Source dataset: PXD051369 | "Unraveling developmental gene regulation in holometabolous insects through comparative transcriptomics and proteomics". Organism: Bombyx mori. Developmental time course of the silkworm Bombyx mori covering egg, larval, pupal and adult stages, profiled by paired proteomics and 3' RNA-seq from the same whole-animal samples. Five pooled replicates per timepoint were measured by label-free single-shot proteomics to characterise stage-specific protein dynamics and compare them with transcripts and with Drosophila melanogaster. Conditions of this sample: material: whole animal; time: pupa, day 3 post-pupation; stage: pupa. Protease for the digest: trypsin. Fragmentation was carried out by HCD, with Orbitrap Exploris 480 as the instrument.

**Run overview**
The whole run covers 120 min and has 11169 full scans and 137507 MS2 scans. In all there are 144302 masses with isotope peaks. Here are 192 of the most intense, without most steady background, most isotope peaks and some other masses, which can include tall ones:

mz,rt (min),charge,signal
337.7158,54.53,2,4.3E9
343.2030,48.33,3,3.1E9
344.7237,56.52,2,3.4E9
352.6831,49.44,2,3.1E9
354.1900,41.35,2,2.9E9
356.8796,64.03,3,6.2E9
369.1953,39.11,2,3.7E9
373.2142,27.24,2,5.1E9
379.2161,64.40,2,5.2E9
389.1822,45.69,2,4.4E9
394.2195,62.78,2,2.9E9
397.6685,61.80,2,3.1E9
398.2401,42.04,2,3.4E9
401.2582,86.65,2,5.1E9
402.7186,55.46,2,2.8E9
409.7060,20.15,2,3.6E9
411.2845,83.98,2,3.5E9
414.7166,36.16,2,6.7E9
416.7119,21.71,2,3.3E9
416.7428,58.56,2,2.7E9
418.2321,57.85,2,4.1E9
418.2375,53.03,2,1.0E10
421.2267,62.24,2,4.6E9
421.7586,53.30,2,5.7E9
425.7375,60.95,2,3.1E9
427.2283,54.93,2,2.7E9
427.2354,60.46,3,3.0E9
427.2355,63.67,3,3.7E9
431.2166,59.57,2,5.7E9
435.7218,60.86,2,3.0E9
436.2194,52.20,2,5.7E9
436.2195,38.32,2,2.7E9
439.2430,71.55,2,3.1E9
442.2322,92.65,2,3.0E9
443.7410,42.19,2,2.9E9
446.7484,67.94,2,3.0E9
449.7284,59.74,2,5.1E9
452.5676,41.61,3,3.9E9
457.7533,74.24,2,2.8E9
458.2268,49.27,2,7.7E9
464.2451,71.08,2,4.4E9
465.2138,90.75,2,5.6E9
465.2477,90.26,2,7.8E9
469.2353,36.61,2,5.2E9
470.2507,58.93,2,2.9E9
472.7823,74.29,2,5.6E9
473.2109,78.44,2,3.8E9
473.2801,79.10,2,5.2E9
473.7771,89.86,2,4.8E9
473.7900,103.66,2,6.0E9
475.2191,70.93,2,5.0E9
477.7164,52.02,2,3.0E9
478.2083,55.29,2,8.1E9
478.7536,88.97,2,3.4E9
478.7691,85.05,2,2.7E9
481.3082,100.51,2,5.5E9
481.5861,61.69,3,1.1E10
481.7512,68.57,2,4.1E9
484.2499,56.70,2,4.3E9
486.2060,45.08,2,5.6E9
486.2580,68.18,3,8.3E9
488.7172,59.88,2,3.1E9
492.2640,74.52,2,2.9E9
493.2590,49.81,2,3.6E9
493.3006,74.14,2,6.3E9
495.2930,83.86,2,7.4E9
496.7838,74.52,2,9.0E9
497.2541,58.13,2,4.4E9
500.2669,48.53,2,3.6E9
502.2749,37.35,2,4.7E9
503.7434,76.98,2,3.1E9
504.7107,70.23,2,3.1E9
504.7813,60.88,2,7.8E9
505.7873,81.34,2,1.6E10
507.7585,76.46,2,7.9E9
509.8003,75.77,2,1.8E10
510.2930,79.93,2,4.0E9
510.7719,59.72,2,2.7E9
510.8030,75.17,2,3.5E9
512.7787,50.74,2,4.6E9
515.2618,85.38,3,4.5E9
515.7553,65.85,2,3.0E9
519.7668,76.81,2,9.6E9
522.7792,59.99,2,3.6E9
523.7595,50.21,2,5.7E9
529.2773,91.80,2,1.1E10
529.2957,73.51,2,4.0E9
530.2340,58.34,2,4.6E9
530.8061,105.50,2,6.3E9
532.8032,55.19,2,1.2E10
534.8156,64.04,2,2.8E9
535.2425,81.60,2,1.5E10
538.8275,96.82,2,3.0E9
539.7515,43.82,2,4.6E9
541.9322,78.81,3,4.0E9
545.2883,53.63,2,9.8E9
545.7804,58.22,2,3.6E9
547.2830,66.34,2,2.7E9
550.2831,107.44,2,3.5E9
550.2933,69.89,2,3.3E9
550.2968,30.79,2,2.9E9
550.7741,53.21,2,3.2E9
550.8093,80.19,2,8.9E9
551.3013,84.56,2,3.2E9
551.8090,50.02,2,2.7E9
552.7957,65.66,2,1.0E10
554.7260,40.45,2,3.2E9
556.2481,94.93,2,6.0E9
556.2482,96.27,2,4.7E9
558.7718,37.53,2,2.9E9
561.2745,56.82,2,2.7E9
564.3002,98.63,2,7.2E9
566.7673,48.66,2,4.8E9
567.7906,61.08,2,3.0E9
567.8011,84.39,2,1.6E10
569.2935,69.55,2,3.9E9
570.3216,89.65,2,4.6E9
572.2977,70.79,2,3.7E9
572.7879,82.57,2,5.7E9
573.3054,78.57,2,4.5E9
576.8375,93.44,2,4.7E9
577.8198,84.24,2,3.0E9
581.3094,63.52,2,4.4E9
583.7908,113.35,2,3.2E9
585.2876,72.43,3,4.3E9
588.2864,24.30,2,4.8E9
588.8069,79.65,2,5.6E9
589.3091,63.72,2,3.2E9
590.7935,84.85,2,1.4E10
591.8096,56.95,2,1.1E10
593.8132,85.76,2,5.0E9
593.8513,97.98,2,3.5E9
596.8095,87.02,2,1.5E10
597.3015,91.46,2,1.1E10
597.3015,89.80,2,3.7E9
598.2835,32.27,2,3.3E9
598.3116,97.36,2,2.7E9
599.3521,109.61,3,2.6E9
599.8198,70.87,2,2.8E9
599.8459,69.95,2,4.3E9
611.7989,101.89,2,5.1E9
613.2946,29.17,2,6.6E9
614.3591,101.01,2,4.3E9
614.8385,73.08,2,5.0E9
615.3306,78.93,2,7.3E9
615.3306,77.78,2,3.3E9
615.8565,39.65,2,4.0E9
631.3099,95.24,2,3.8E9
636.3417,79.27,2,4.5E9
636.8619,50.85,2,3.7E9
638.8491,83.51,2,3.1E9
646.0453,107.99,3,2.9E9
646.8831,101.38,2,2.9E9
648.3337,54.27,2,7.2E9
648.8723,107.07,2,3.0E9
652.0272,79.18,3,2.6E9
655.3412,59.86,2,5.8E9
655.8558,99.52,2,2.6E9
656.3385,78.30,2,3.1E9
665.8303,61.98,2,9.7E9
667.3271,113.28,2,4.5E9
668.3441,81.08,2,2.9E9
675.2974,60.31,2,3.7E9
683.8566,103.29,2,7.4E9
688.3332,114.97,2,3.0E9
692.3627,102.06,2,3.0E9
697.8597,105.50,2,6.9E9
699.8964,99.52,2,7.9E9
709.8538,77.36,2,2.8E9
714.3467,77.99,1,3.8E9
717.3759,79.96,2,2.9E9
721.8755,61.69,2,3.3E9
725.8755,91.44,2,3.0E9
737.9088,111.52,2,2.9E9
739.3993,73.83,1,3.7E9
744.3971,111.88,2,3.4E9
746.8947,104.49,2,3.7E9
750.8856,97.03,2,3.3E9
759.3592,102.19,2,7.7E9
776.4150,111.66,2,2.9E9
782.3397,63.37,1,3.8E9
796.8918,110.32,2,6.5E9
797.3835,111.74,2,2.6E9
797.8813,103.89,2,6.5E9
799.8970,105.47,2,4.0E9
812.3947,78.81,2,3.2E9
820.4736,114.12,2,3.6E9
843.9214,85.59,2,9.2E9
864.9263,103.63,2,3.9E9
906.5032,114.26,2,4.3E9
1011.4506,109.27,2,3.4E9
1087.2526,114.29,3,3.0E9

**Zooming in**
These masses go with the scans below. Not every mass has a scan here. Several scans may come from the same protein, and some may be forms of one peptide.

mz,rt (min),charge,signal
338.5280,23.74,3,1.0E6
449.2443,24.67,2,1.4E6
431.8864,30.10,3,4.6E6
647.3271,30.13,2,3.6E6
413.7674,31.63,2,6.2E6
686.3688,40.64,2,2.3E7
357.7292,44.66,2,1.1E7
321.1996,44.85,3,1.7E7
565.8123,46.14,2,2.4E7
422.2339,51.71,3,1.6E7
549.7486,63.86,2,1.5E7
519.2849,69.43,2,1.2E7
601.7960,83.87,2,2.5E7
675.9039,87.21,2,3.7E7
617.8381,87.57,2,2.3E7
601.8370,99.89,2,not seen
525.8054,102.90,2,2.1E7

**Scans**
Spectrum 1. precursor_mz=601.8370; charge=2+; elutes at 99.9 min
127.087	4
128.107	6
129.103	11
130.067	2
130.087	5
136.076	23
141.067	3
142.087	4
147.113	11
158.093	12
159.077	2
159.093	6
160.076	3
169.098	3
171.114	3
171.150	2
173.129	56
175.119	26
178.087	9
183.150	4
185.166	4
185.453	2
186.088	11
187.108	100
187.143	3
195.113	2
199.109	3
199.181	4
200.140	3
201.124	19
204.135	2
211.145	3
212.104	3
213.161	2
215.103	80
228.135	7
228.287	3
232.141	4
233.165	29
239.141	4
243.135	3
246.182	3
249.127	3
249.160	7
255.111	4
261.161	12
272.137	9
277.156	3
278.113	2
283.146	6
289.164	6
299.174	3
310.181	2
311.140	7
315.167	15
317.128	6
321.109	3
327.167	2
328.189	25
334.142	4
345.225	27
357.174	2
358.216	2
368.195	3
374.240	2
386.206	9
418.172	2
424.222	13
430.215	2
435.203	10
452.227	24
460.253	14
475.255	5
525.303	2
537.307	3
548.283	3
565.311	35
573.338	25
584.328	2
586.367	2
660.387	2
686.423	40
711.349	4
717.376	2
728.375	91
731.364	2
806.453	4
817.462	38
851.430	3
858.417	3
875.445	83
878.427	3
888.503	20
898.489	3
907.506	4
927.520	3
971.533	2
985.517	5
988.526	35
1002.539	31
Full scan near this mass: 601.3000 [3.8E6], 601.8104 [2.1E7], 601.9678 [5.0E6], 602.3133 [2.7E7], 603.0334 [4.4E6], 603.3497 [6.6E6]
Peak identities: y1 +R = 175.119, y2 +G = 232.141, y3 +L = 345.225, y4 +D = 460.253, y5 +I = 573.338, y6 +L = 686.423, y7 +M = 817.462, y8 +A = 888.503, y9 +N = 1002.539, b2 +SL = 201.124, b3 +N = 315.167, b4 +A = 386.206, b9 = 971.533, y1-NH3 = 158.093, y9-NH3 = 985.517, b4-H2O = 368.195, a2 = 173.129, int LNA = 299.174, int NAM = 317.128, int MLI = 358.216, int LNAM = 430.215
Potential peptides:
* SLNAMLIDLGR | 90%
From: Vacuolar protein sorting-associated protein 13 (A0A8R2LXK8)

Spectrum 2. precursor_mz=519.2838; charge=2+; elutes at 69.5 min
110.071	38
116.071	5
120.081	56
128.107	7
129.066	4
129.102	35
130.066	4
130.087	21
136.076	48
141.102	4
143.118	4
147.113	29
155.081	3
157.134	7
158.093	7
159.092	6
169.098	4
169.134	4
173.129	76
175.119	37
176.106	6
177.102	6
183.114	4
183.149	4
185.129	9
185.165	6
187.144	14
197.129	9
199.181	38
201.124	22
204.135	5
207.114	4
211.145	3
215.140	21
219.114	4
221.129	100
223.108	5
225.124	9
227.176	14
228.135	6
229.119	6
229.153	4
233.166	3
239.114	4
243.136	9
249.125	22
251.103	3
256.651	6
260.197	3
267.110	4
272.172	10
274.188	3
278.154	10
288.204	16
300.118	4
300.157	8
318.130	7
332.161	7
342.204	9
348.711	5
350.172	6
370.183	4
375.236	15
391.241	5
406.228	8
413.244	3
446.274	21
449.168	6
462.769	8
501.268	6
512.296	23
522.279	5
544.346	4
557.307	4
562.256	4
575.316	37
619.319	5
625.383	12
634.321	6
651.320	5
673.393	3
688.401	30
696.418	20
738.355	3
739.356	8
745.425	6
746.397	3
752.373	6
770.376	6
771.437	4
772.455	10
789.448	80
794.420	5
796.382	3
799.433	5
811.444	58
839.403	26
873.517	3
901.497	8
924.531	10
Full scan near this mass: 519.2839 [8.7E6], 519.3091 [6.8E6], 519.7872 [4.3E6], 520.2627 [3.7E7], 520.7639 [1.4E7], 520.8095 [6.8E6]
Peak identities: y1 +R = 175.119, y2 +V = 274.188, y3 +T = 375.236, y4 +A = 446.274, y5 +E = 575.316, y6 +L = 688.401, y7 +T = 789.448, b2 +TF = 249.125, b3 +T = 350.172, y1-NH3 = 158.093, y5-H2O = 557.307, y7-H2O = 771.437, b3-H2O = 332.161, a2 = 221.129, imm(F) = 120.081
Potential peptides:
* TFTLEATVR | 99%
From: Vacuolar protein sorting-associated protein 13 (A0A8R2LXK8)
Probable second peptide in the scan: SLSTEMLMK/2 at m/z 520.26, with y1 = 147.113, b2 = 201.124, y2 = 278.154, y3 = 391.241, y4 = 522.279, y5 = 651.320, y6 = 752.373, y7 = 839.403

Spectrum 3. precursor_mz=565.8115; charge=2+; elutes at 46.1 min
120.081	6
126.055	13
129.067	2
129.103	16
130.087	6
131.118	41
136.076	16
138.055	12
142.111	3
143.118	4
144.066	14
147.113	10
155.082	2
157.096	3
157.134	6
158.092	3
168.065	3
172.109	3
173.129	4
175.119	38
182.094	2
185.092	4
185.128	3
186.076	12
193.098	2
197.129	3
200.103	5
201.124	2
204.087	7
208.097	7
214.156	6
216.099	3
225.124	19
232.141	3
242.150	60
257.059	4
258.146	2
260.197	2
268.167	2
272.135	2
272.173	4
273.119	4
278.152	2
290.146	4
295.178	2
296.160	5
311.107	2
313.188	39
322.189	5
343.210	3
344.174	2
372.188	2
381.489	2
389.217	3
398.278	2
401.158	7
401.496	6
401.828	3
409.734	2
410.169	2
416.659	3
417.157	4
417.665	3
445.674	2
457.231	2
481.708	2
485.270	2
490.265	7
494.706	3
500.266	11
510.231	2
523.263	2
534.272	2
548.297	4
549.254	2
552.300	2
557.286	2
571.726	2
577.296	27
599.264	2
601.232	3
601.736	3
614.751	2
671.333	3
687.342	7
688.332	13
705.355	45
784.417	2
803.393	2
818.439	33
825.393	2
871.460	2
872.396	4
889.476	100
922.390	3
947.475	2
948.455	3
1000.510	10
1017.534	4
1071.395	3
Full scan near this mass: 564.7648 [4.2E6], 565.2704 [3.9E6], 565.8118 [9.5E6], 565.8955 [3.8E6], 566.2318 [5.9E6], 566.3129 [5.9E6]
Peak identities: y1 +R = 175.119, y2 +D = 290.146, y3 +V = 389.217, y4 +T = 490.265, y5 +S = 577.296, y6 +Q = 705.355, y7 +I = 818.439, y8 +A = 889.476, y9 +Q = 1017.534, b2 +LQ = 242.150, b3 +A = 313.188, y1-NH3 = 158.092, y2-H2O = 272.135, y2-NH3 = 273.119, y3-NH3 = 372.188, y6-H2O = 687.342, y6-NH3 = 688.332, y6-H2O++ = 344.174, y8-H2O = 871.460, y9-NH3 = 1000.510, y9-H2O++ = 500.266, b2-NH3 = 225.124, b3-H2O = 295.178, b3-NH3 = 296.160, a2 = 214.156, int AI-CO = 157.134, int QA-CO = 172.109, int TV-CO = 173.129, int AI = 185.128, int QA = 200.103, int TV = 201.124, int QS = 216.099
Potential peptides:
* LQAIQSTVDR | 99%
From: Vacuolar protein sorting-associated protein 13 (A0A8R2LXK8)

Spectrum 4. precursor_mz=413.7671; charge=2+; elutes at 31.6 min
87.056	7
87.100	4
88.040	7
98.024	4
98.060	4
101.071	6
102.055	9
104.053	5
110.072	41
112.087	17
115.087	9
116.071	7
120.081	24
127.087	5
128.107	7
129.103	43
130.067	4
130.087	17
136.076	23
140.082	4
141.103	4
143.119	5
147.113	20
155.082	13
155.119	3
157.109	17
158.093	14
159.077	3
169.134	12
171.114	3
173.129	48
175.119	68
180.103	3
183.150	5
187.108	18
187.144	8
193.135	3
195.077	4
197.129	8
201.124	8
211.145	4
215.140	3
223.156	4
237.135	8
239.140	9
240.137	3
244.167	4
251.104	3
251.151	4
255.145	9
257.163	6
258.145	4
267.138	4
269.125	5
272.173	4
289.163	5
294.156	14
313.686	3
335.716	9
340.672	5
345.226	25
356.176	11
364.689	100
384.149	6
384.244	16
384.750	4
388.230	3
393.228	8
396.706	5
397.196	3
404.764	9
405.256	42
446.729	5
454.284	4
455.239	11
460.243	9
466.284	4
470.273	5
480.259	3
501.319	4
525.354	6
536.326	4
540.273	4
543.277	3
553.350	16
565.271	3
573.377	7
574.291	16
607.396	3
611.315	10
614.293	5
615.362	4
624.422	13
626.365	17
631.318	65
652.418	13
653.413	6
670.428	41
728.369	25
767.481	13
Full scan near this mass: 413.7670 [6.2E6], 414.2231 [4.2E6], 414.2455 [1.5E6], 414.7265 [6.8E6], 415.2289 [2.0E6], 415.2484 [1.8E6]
Peak identities: y1 +R = 175.119, y5 = 573.377, y6 +P = 670.428, y6++ = 335.716, b4 = 454.284, b5 +V = 553.350, b6 +V = 652.418, y1-H2O = 157.109, y1-NH3 = 158.093, y2-NH3 = 257.163, y6-NH3 = 653.413, b2-NH3 = 237.135, b5-NH3 = 536.326, a5 = 525.354, a6 = 624.422, p-H2O++ = 404.764, p-NH3++ = 405.256, imm(R-NH3) = 112.087
Potential peptides:
* RPLSVVR | 75%
From: Vacuolar protein sorting-associated protein 13 (A0A8R2LXK8), if the peptide is right

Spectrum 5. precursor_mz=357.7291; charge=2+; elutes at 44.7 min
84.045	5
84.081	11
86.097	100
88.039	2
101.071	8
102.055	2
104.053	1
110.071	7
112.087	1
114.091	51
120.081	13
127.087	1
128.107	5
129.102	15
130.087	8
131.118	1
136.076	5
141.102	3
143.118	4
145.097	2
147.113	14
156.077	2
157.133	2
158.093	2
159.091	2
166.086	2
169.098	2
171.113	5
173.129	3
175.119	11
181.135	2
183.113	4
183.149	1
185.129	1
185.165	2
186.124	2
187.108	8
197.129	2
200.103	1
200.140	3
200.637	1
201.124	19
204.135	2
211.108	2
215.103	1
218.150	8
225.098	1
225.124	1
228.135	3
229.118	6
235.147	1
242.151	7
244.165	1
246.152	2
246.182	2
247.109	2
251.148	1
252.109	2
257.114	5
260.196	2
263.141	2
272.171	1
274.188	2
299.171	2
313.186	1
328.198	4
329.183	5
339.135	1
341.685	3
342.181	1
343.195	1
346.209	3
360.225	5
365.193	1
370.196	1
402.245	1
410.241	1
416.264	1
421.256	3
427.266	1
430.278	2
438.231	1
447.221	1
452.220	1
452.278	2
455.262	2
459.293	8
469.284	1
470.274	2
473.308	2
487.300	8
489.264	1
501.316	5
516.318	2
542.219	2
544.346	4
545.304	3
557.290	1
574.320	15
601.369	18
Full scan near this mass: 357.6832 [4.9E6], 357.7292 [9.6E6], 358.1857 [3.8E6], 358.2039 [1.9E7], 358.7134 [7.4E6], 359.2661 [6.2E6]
Peak identities: y1 +K = 147.113, y2 +V = 246.182, y3 +N = 360.225, y4 +I = 473.308, y5 +A = 544.346, y6 +G = 601.369, b2 +LG = 171.113, b3 +A = 242.151, y1-H2O = 129.102, y1-NH3 = 130.087, y3-NH3 = 343.195, a2 = 143.118, int AIN = 299.171, imm(K-NH3) = 84.081, imm(L/I) = 86.097
Potential peptides:
* LGAINVK | 99%
From: Vacuolar protein sorting-associated protein 13 (A0A8R2LXK8)

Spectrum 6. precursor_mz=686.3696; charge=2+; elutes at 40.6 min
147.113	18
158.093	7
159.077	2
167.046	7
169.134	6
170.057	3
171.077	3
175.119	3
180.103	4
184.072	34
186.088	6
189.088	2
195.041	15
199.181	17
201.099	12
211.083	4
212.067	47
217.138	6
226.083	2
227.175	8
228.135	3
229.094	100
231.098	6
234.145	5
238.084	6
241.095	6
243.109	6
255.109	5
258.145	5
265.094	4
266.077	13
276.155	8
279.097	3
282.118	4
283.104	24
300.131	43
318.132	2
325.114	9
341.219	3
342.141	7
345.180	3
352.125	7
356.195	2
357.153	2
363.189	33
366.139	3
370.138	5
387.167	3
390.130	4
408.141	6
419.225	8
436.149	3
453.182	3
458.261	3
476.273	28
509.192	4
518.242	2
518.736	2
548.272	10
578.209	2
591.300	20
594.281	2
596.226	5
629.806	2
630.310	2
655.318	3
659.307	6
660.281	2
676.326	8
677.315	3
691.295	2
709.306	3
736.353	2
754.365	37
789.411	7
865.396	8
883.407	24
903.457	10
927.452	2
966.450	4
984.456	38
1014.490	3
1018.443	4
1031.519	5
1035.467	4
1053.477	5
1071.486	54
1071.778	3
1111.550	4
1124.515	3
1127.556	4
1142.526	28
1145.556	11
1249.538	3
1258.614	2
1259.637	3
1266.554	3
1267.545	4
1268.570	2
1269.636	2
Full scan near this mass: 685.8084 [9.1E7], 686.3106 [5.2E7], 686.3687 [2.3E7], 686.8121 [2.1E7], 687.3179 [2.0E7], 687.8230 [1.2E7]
Peak identities: y1 +K = 147.113, y2 +S = 234.145, y4 +GQ = 419.225, y5 +E = 548.272, y6 +Q = 676.326, y7 +L = 789.411, y8 +N = 903.457, y9 +Q = 1031.519, y10 +N = 1145.556, b2 +IL = 227.175, b3 +N = 341.219, y3-NH3 = 345.180, y6-NH3 = 659.307, y9-NH3 = 1014.490, y10-H2O = 1127.556, a2 = 199.181
Potential peptides:
* ILNQNLQEGQSK | 90%
From: Vacuolar protein sorting-associated protein 13 (A0A8R2LXK8)
Probable second peptide in the scan: NNASTEYDLSEK/2 at m/z 685.81, with b2 = 229.094, y2 = 276.155, b3 = 300.131, y3 = 363.189, y4 = 476.273, y5 = 591.300, y6 = 754.365, y7 = 883.407, y8 = 984.456, y9 = 1071.486, y10 = 1142.526

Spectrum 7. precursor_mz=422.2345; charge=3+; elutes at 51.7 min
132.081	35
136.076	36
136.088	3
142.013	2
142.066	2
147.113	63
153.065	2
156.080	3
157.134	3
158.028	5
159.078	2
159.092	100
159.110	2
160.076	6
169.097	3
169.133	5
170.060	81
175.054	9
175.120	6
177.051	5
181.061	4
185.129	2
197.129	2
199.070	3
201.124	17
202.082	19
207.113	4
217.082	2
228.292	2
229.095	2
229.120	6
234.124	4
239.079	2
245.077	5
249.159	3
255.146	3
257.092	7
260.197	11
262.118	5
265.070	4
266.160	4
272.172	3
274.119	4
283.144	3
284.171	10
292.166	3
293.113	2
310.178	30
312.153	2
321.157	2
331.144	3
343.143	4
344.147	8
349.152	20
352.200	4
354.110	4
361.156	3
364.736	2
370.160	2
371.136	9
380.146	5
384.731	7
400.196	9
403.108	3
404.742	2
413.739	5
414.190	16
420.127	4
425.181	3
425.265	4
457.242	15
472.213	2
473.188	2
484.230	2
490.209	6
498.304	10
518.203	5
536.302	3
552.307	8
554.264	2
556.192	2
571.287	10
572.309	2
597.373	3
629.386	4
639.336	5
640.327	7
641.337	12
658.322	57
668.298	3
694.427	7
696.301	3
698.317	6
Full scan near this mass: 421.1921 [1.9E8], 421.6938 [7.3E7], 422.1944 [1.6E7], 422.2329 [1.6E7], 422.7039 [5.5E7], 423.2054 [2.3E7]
Peak identities: y1 +K = 147.113, y2 +H = 284.171, y4 +TI = 498.304, y5 +V = 597.373, y6 +P = 694.427, y7++ +N = 404.742, b2 +VE = 229.120, b3 +D = 344.147, y2-H2O = 266.160, a2 = 201.124
Potential peptides:
* VEDLNPVTIHK | 99%
From: Vacuolar protein sorting-associated protein 13 (A0A8R2LXK8)

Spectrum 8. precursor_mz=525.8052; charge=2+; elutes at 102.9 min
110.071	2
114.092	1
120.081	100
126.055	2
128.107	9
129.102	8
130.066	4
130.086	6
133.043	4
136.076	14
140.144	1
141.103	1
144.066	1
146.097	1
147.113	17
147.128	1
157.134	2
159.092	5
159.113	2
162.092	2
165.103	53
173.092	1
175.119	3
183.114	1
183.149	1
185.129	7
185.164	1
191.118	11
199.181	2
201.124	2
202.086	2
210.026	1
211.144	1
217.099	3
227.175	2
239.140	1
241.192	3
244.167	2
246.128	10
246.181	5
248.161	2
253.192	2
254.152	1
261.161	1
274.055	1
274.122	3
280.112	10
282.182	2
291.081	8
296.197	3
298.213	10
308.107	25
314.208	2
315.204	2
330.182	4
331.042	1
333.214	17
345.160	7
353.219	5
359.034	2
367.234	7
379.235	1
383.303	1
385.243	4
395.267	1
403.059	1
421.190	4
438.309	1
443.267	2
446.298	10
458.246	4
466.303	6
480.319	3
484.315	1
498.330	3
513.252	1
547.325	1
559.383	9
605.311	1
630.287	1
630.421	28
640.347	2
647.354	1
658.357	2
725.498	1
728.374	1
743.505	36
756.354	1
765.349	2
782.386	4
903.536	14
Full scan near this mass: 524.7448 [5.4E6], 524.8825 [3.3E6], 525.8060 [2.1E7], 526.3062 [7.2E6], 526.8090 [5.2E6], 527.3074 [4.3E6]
Peak identities: y1 +K = 147.113, y2 +V = 246.181, y3 +S = 333.214, y4 +L = 446.298, y5 +L = 559.383, y6 +A = 630.421, y7 +L = 743.505, y8 +C[Carbamidomethyl] = 903.536, b2 +FC[Carbamidomethyl] = 308.107, b3 +L = 421.190, b5 +AL = 605.311, y1-H2O = 129.102, y1-NH3 = 130.086, y3-H2O = 315.204, y7-H2O = 725.498, y8-H2O++ = 443.267, a2 = 280.112, int LA-CO = 157.134, int LS-H2O = 183.114, int LA = 185.129, int LL-CO = 199.181, int LS = 201.124, int LL = 227.175, int C[Carbamidomethyl]L-CO = 246.128, int C[Carbamidomethyl]L = 274.122, int LLS-H2O = 296.197, int LAL = 298.213, int LLS = 314.208, int C[Carbamidomethyl]LA = 345.160, int ALLS = 385.243, int C[Carbamidomethyl]LAL = 458.246, imm(F) = 120.081, imm(C(cam)) = 133.043
Potential peptides:
* FC[Carbamidomethyl]LALLSVK | 99%
From: Vacuolar protein sorting-associated protein 13 (A0A8R2LXK8)

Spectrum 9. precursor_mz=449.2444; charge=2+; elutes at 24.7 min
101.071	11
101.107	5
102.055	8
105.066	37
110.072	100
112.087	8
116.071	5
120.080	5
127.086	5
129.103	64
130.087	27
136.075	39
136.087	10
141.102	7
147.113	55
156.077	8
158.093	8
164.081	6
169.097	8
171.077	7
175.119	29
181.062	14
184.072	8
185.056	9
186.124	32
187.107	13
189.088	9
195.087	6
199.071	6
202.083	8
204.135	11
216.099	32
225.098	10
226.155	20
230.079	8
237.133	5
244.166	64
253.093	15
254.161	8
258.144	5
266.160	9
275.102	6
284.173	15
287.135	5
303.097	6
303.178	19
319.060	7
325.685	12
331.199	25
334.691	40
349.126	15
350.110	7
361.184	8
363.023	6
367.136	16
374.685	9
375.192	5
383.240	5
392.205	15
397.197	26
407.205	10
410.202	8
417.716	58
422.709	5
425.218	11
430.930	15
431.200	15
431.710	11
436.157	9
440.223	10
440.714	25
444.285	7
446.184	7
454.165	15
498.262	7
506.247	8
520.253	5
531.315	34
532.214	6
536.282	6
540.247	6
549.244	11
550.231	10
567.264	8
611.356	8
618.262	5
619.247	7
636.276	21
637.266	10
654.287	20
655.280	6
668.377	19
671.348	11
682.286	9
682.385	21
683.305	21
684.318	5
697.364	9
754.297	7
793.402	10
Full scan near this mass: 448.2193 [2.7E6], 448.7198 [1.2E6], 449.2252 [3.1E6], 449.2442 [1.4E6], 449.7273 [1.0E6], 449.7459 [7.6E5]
Peak identities: y1 +K = 147.113, y2 +H = 284.173, y3 +V = 383.240, y4 +D = 498.262, y5 +L = 611.356, y6 +A = 682.385, b2 +SQ = 216.099, b3 +A = 287.135, y1-H2O = 129.103, y1-NH3 = 130.087, y2-H2O = 266.160, b2-NH3 = 199.071, imm(Q) = 101.071, imm(K) = 101.107, imm(H) = 110.072
Potential peptides:
* SQALDVHK | 99%
From: Vacuolar protein sorting-associated protein 13 (A0A8R2LXK8)

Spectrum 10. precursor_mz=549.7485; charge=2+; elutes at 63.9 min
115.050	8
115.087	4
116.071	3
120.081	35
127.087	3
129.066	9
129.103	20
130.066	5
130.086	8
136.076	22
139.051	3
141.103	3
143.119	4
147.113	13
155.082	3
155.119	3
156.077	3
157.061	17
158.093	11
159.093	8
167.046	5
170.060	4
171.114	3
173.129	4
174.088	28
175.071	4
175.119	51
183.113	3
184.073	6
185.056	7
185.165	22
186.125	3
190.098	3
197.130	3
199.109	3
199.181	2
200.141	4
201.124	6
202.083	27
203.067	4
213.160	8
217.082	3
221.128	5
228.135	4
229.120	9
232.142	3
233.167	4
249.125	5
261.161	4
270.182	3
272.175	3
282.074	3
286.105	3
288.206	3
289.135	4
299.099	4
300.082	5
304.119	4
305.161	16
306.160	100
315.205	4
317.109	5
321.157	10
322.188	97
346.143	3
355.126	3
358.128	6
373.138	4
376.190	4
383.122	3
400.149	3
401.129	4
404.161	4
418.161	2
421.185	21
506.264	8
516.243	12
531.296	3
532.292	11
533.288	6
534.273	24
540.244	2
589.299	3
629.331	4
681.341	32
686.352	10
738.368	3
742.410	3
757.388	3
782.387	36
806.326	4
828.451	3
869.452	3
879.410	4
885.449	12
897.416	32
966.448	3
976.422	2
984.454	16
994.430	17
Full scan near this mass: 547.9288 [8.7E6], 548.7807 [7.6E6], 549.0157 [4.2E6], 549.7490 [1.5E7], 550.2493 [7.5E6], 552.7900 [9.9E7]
Peak identities: y1 +R = 175.119, y2 +M = 306.160, y3 +D = 421.185, y4 +I = 534.273, y5 +F = 681.341, y6 +T = 782.387, y7 +D = 897.416, y8 +S = 984.454, b2 +NS = 202.083, b3 +D = 317.109, b4 +T = 418.161, y1-NH3 = 158.093, y2-NH3 = 289.135, y3-NH3 = 404.161, y7-H2O = 879.410, b2-H2O = 184.073, b2-NH3 = 185.056, b3-H2O = 299.099, b3-NH3 = 300.082, b4-H2O = 400.149, b4-NH3 = 401.129, a2 = 174.088, int SD-CO = 175.071, int ID-CO = 201.124, int SD = 203.067, int DT = 217.082, int TF-CO = 221.128, int ID = 229.120, int FI-CO = 233.167, int TF = 249.125, int FI = 261.161, int FID = 376.190, imm(F) = 120.081
Potential peptides:
* NSDTFIDMR | 99%
From: Vacuolar protein sorting-associated protein 13 (A0A8R2LXK8)

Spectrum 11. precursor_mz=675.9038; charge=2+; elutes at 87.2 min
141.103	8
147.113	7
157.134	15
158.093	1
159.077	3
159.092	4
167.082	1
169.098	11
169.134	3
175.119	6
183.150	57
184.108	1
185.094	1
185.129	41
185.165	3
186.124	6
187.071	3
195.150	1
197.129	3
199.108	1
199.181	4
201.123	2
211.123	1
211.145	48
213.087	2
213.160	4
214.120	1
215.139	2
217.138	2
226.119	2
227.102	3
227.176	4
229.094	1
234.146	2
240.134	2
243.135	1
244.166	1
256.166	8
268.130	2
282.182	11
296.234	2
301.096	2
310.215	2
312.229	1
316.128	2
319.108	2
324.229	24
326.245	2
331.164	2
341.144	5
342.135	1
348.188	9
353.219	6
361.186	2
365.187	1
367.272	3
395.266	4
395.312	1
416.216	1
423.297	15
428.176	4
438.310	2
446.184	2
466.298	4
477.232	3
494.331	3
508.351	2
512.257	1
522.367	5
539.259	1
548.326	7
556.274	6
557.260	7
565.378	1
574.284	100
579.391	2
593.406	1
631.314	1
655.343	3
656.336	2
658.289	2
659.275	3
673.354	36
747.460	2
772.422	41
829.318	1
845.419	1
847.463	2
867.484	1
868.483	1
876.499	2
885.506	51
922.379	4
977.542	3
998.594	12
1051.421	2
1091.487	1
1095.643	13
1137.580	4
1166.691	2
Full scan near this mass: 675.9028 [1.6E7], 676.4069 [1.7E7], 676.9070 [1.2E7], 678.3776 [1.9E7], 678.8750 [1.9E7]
Peak identities: y1 +K = 147.113, y2 +S = 234.146, y3 +N = 348.188, y4 +E = 477.232, y5 +P = 574.284, y6 +V = 673.354, y7 +V = 772.422, y8 +I = 885.506, y9 +I = 998.594, y10 +P = 1095.643, y10++ = 548.326, y11 +A = 1166.691, b2 +LA = 185.129, b3 +A = 256.166, b4 +P = 353.219, b6 +II = 579.391, y3-NH3 = 331.164, y5-H2O = 556.274, y5-NH3 = 557.260, y6-H2O = 655.343, y8-NH3 = 868.483, a2 = 157.134, int AP-CO = 141.103, int AP = 169.098, int VP-CO = 169.134, int PI-CO = 183.150, int IV-CO = 185.165, int VP = 197.129, int PE-CO = 199.108, int II-CO = 199.181, int PI = 211.145, int IV = 213.160, int PE = 227.102, int II = 227.176, int AAP = 240.134, int API = 282.182, int IVV = 312.229, int PII = 324.229, int IIV = 326.245, int PEN = 341.144, int APII = 395.266, int PIIV = 423.297, int PENS = 428.176, int PIIVV = 522.367
Potential peptides:
* LAAPIIVVPENSK | 99%
From: Vacuolar protein sorting-associated protein 13 (A0A8R2LXK8)

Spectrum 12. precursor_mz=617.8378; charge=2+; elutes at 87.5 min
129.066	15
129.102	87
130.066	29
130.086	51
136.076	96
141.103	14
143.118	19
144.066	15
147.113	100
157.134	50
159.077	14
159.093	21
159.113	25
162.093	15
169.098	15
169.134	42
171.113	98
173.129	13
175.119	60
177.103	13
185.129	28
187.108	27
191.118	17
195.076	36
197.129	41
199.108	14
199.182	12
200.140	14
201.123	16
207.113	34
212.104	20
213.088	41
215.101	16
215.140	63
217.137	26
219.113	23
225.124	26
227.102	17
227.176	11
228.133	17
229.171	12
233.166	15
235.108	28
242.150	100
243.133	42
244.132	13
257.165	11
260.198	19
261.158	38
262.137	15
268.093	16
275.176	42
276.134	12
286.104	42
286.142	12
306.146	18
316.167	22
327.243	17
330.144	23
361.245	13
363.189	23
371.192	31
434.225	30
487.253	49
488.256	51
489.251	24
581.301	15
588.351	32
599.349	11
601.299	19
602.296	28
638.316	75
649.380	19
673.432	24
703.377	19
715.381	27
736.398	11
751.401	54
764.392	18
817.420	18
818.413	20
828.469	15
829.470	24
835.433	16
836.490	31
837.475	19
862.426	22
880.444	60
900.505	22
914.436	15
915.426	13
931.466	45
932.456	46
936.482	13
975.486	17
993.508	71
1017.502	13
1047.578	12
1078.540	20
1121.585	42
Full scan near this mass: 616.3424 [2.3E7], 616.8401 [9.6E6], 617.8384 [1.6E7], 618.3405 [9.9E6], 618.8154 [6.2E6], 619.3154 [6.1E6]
Peak identities: y1 +K = 147.113, y2 +D = 262.137, y3 +T = 363.189, y4 +A = 434.225, y6 +GF = 638.316, y7 +I = 751.401, y8 +E = 880.444, y11 +GAI = 1121.585, b2 +IG = 171.113, b3 +A = 242.150, y1-H2O = 129.102, y1-NH3 = 130.086, y2-H2O = 244.132, y8-H2O = 862.426, a2 = 143.118, int GFA = 276.134, int GAIE = 371.192
Potential peptides:
* IGAIEIGFATDK | 99%
From: Vacuolar protein sorting-associated protein 13 (A0A8R2LXK8)

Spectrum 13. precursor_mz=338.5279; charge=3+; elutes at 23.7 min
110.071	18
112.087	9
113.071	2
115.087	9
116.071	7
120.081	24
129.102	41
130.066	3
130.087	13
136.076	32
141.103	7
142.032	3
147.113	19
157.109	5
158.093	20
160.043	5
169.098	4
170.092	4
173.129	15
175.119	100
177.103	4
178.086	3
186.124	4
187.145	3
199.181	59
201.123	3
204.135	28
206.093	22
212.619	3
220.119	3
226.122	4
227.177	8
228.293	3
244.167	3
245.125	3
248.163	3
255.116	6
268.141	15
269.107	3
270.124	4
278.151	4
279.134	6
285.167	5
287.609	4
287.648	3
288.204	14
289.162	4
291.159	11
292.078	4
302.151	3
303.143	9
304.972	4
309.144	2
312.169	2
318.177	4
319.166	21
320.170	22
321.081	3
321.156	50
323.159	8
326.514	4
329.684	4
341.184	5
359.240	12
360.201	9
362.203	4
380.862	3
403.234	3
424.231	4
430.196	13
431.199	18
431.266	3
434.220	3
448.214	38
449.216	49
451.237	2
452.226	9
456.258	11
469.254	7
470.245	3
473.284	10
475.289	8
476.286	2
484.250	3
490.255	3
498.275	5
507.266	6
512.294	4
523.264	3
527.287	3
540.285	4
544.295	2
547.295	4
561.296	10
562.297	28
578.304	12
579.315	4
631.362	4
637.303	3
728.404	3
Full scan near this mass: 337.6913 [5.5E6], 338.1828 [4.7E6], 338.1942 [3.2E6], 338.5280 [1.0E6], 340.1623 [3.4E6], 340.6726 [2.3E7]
Peak identities: y1 +R = 175.119, y2 +L = 288.204, y3 +A = 359.240, y4 +N = 473.284, y6 +SA = 631.362, y7 +P = 728.404, b2 +QR = 285.167, b4 +PS = 469.254, b5 +A = 540.285, y1-H2O = 157.109, y1-NH3 = 158.093, y4-NH3 = 456.258, b2-NH3 = 268.141, b4-H2O = 451.237, b4-NH3 = 452.226, b4-H2O++ = 226.122, b5-NH3 = 523.264, b6-NH3 = 637.303, a5 = 512.294, imm(R-NH3) = 112.087
Potential peptides:
* QRPSANALR at M+1 | 99%
From: Vacuolar protein sorting-associated protein 13 (A0A8R2LXK8)

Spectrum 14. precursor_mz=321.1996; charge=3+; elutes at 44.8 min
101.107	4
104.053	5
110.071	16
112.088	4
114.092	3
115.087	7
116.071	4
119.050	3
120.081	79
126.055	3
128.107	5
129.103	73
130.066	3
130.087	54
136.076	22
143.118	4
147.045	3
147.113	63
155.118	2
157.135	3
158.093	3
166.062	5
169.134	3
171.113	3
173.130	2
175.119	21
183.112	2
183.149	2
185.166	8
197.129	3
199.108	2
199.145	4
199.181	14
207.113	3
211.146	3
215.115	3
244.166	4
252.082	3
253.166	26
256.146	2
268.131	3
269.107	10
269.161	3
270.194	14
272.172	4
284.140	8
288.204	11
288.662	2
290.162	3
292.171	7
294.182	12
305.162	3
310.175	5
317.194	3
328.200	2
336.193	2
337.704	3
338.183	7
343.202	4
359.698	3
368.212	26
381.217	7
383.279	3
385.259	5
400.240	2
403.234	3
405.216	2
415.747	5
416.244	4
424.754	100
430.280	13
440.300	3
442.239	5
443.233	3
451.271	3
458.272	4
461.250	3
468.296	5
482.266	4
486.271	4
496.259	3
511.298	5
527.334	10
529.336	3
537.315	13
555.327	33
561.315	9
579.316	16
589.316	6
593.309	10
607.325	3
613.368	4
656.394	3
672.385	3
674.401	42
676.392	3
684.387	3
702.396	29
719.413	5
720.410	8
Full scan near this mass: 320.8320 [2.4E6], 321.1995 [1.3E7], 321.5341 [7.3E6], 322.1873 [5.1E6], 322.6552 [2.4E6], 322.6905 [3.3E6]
Peak identities: y1 +K = 147.113, y2 +F = 294.182, y3 +S = 381.217, y4 +T = 482.266, y5 +P = 579.316, y5++ = 290.162, y6++ +R = 368.212, y7++ +L = 424.754, b3 +LLR = 383.279, y1-H2O = 129.103, y1-NH3 = 130.087, y6-NH3++ = 359.698, y7-H2O++ = 415.747, y7-NH3++ = 416.244, a2 = 199.181, int LRPT = 468.296, imm(K) = 101.107, imm(R-NH3) = 112.088, imm(F) = 120.081
Potential peptides:
* LLRPTSFK | 99%
From: Vacuolar protein sorting-associated protein 13 (A0A8R2LXK8)

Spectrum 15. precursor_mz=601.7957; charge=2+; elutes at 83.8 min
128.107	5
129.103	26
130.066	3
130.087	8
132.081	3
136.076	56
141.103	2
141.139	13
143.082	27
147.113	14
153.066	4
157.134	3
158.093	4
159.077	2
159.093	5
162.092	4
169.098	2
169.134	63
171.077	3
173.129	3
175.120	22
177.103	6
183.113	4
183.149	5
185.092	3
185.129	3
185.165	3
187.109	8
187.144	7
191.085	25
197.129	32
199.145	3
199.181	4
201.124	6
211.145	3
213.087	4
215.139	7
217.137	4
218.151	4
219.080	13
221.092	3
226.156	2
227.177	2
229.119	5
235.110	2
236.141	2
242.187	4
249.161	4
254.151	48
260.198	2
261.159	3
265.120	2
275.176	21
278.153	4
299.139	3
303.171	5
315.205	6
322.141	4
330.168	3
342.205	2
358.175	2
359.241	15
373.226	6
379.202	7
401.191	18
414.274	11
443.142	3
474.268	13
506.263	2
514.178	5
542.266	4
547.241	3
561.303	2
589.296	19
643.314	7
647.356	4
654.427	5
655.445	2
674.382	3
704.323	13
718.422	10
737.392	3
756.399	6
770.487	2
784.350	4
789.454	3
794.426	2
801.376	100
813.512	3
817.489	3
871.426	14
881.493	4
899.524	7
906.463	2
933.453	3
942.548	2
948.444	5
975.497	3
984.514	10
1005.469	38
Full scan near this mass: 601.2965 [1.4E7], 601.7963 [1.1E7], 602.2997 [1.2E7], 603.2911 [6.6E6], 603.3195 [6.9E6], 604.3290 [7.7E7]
Peak identities: y1 +K = 147.113, y2 +M = 278.153, y3 +T = 379.202, y4 +Y = 542.266, y5 +T = 643.314, y6 +I = 756.399, y7 +D = 871.426, y8 +I = 984.514, b2 +SM = 219.080, y1-H2O = 129.103, y1-NH3 = 130.087, a2 = 191.085, imm(Y) = 136.076
Potential peptides:
* SMIDITYTMK | 99%
From: Vacuolar protein sorting-associated protein 13 (A0A8R2LXK8)

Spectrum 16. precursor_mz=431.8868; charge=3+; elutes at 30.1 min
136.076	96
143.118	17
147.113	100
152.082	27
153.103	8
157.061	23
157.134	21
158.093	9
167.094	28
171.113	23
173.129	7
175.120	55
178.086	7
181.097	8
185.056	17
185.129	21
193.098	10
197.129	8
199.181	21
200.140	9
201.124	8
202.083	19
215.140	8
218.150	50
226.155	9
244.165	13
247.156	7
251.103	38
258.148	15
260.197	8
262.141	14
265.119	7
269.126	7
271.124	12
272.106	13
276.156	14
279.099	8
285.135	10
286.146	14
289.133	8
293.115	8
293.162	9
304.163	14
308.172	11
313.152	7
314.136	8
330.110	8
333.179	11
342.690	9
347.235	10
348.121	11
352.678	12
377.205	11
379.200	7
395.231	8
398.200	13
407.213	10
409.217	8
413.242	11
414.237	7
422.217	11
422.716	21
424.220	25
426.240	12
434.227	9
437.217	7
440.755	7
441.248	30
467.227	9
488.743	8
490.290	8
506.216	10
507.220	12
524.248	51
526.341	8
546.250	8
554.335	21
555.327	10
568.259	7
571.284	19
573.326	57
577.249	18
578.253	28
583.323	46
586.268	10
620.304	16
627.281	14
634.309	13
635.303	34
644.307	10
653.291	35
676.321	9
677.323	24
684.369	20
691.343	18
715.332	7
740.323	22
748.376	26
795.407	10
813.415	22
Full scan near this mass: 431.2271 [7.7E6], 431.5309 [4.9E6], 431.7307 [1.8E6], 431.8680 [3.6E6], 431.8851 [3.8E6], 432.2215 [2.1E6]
Peak identities: y1 +R = 175.120, y2 +E = 304.163, y3 +Y = 467.227, y4 +G = 524.248, y5 +E = 653.291, y6 +S = 740.323, b2 +KP = 226.155, b4 +TN = 441.248, b5 +I = 554.335, y1-NH3 = 158.093, y4-NH3 = 507.220, b4-NH3 = 424.220, int PTN = 313.152, int PTNI = 426.240, imm(Y) = 136.076
Potential peptides:
* KPTNISEGYER | 99%
From: Vacuolar protein sorting-associated protein 13 (A0A8R2LXK8)

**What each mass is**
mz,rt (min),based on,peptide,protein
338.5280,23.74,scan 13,QRPSANALR at M+1,Vacuolar protein sorting-associated protein 13 (A0A8R2LXK8)
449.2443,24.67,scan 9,SQALDVHK,Vacuolar protein sorting-associated protein 13 (A0A8R2LXK8)
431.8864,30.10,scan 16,KPTNISEGYER,Vacuolar protein sorting-associated protein 13 (A0A8R2LXK8)
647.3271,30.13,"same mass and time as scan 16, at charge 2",KPTNISEGYER,Vacuolar protein sorting-associated protein 13 (A0A8R2LXK8)
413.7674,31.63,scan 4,RPLSVVR (uncertain),"Vacuolar protein sorting-associated protein 13 (A0A8R2LXK8), if the peptide is right"
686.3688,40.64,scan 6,ILNQNLQEGQSK,Vacuolar protein sorting-associated protein 13 (A0A8R2LXK8)
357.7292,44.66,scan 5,LGAINVK,Vacuolar protein sorting-associated protein 13 (A0A8R2LXK8)
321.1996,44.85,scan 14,LLRPTSFK,Vacuolar protein sorting-associated protein 13 (A0A8R2LXK8)
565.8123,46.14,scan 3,LQAIQSTVDR,Vacuolar protein sorting-associated protein 13 (A0A8R2LXK8)
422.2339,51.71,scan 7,VEDLNPVTIHK,Vacuolar protein sorting-associated protein 13 (A0A8R2LXK8)
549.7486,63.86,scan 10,NSDTFIDMR,Vacuolar protein sorting-associated protein 13 (A0A8R2LXK8)
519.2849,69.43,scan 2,TFTLEATVR,Vacuolar protein sorting-associated protein 13 (A0A8R2LXK8)
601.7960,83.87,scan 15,SMIDITYTMK,Vacuolar protein sorting-associated protein 13 (A0A8R2LXK8)
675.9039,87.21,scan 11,LAAPIIVVPENSK,Vacuolar protein sorting-associated protein 13 (A0A8R2LXK8)
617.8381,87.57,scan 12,IGAIEIGFATDK,Vacuolar protein sorting-associated protein 13 (A0A8R2LXK8)
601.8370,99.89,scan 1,SLNAMLIDLGR,Vacuolar protein sorting-associated protein 13 (A0A8R2LXK8)
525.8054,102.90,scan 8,FC[Carbamidomethyl]LALLSVK,Vacuolar protein sorting-associated protein 13 (A0A8R2LXK8)

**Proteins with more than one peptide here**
- Scans 1, 2, 3, 5, 6, 7, 8, 9, 10, 11, 12, 13, 14, 15 and 16: 15 peptides of Vacuolar protein sorting-associated protein 13 (A0A8R2LXK8). These scans cover residues 520-528, 674-680, 685-692, 870-880, 897-905, 1005-1014, 1059-1070, 1103-1113, 1210-1233, 1284-1291, 1332-1343, 1423-1431 and 1495-1513 of its 3273 residues. Scan 4 may belong here too.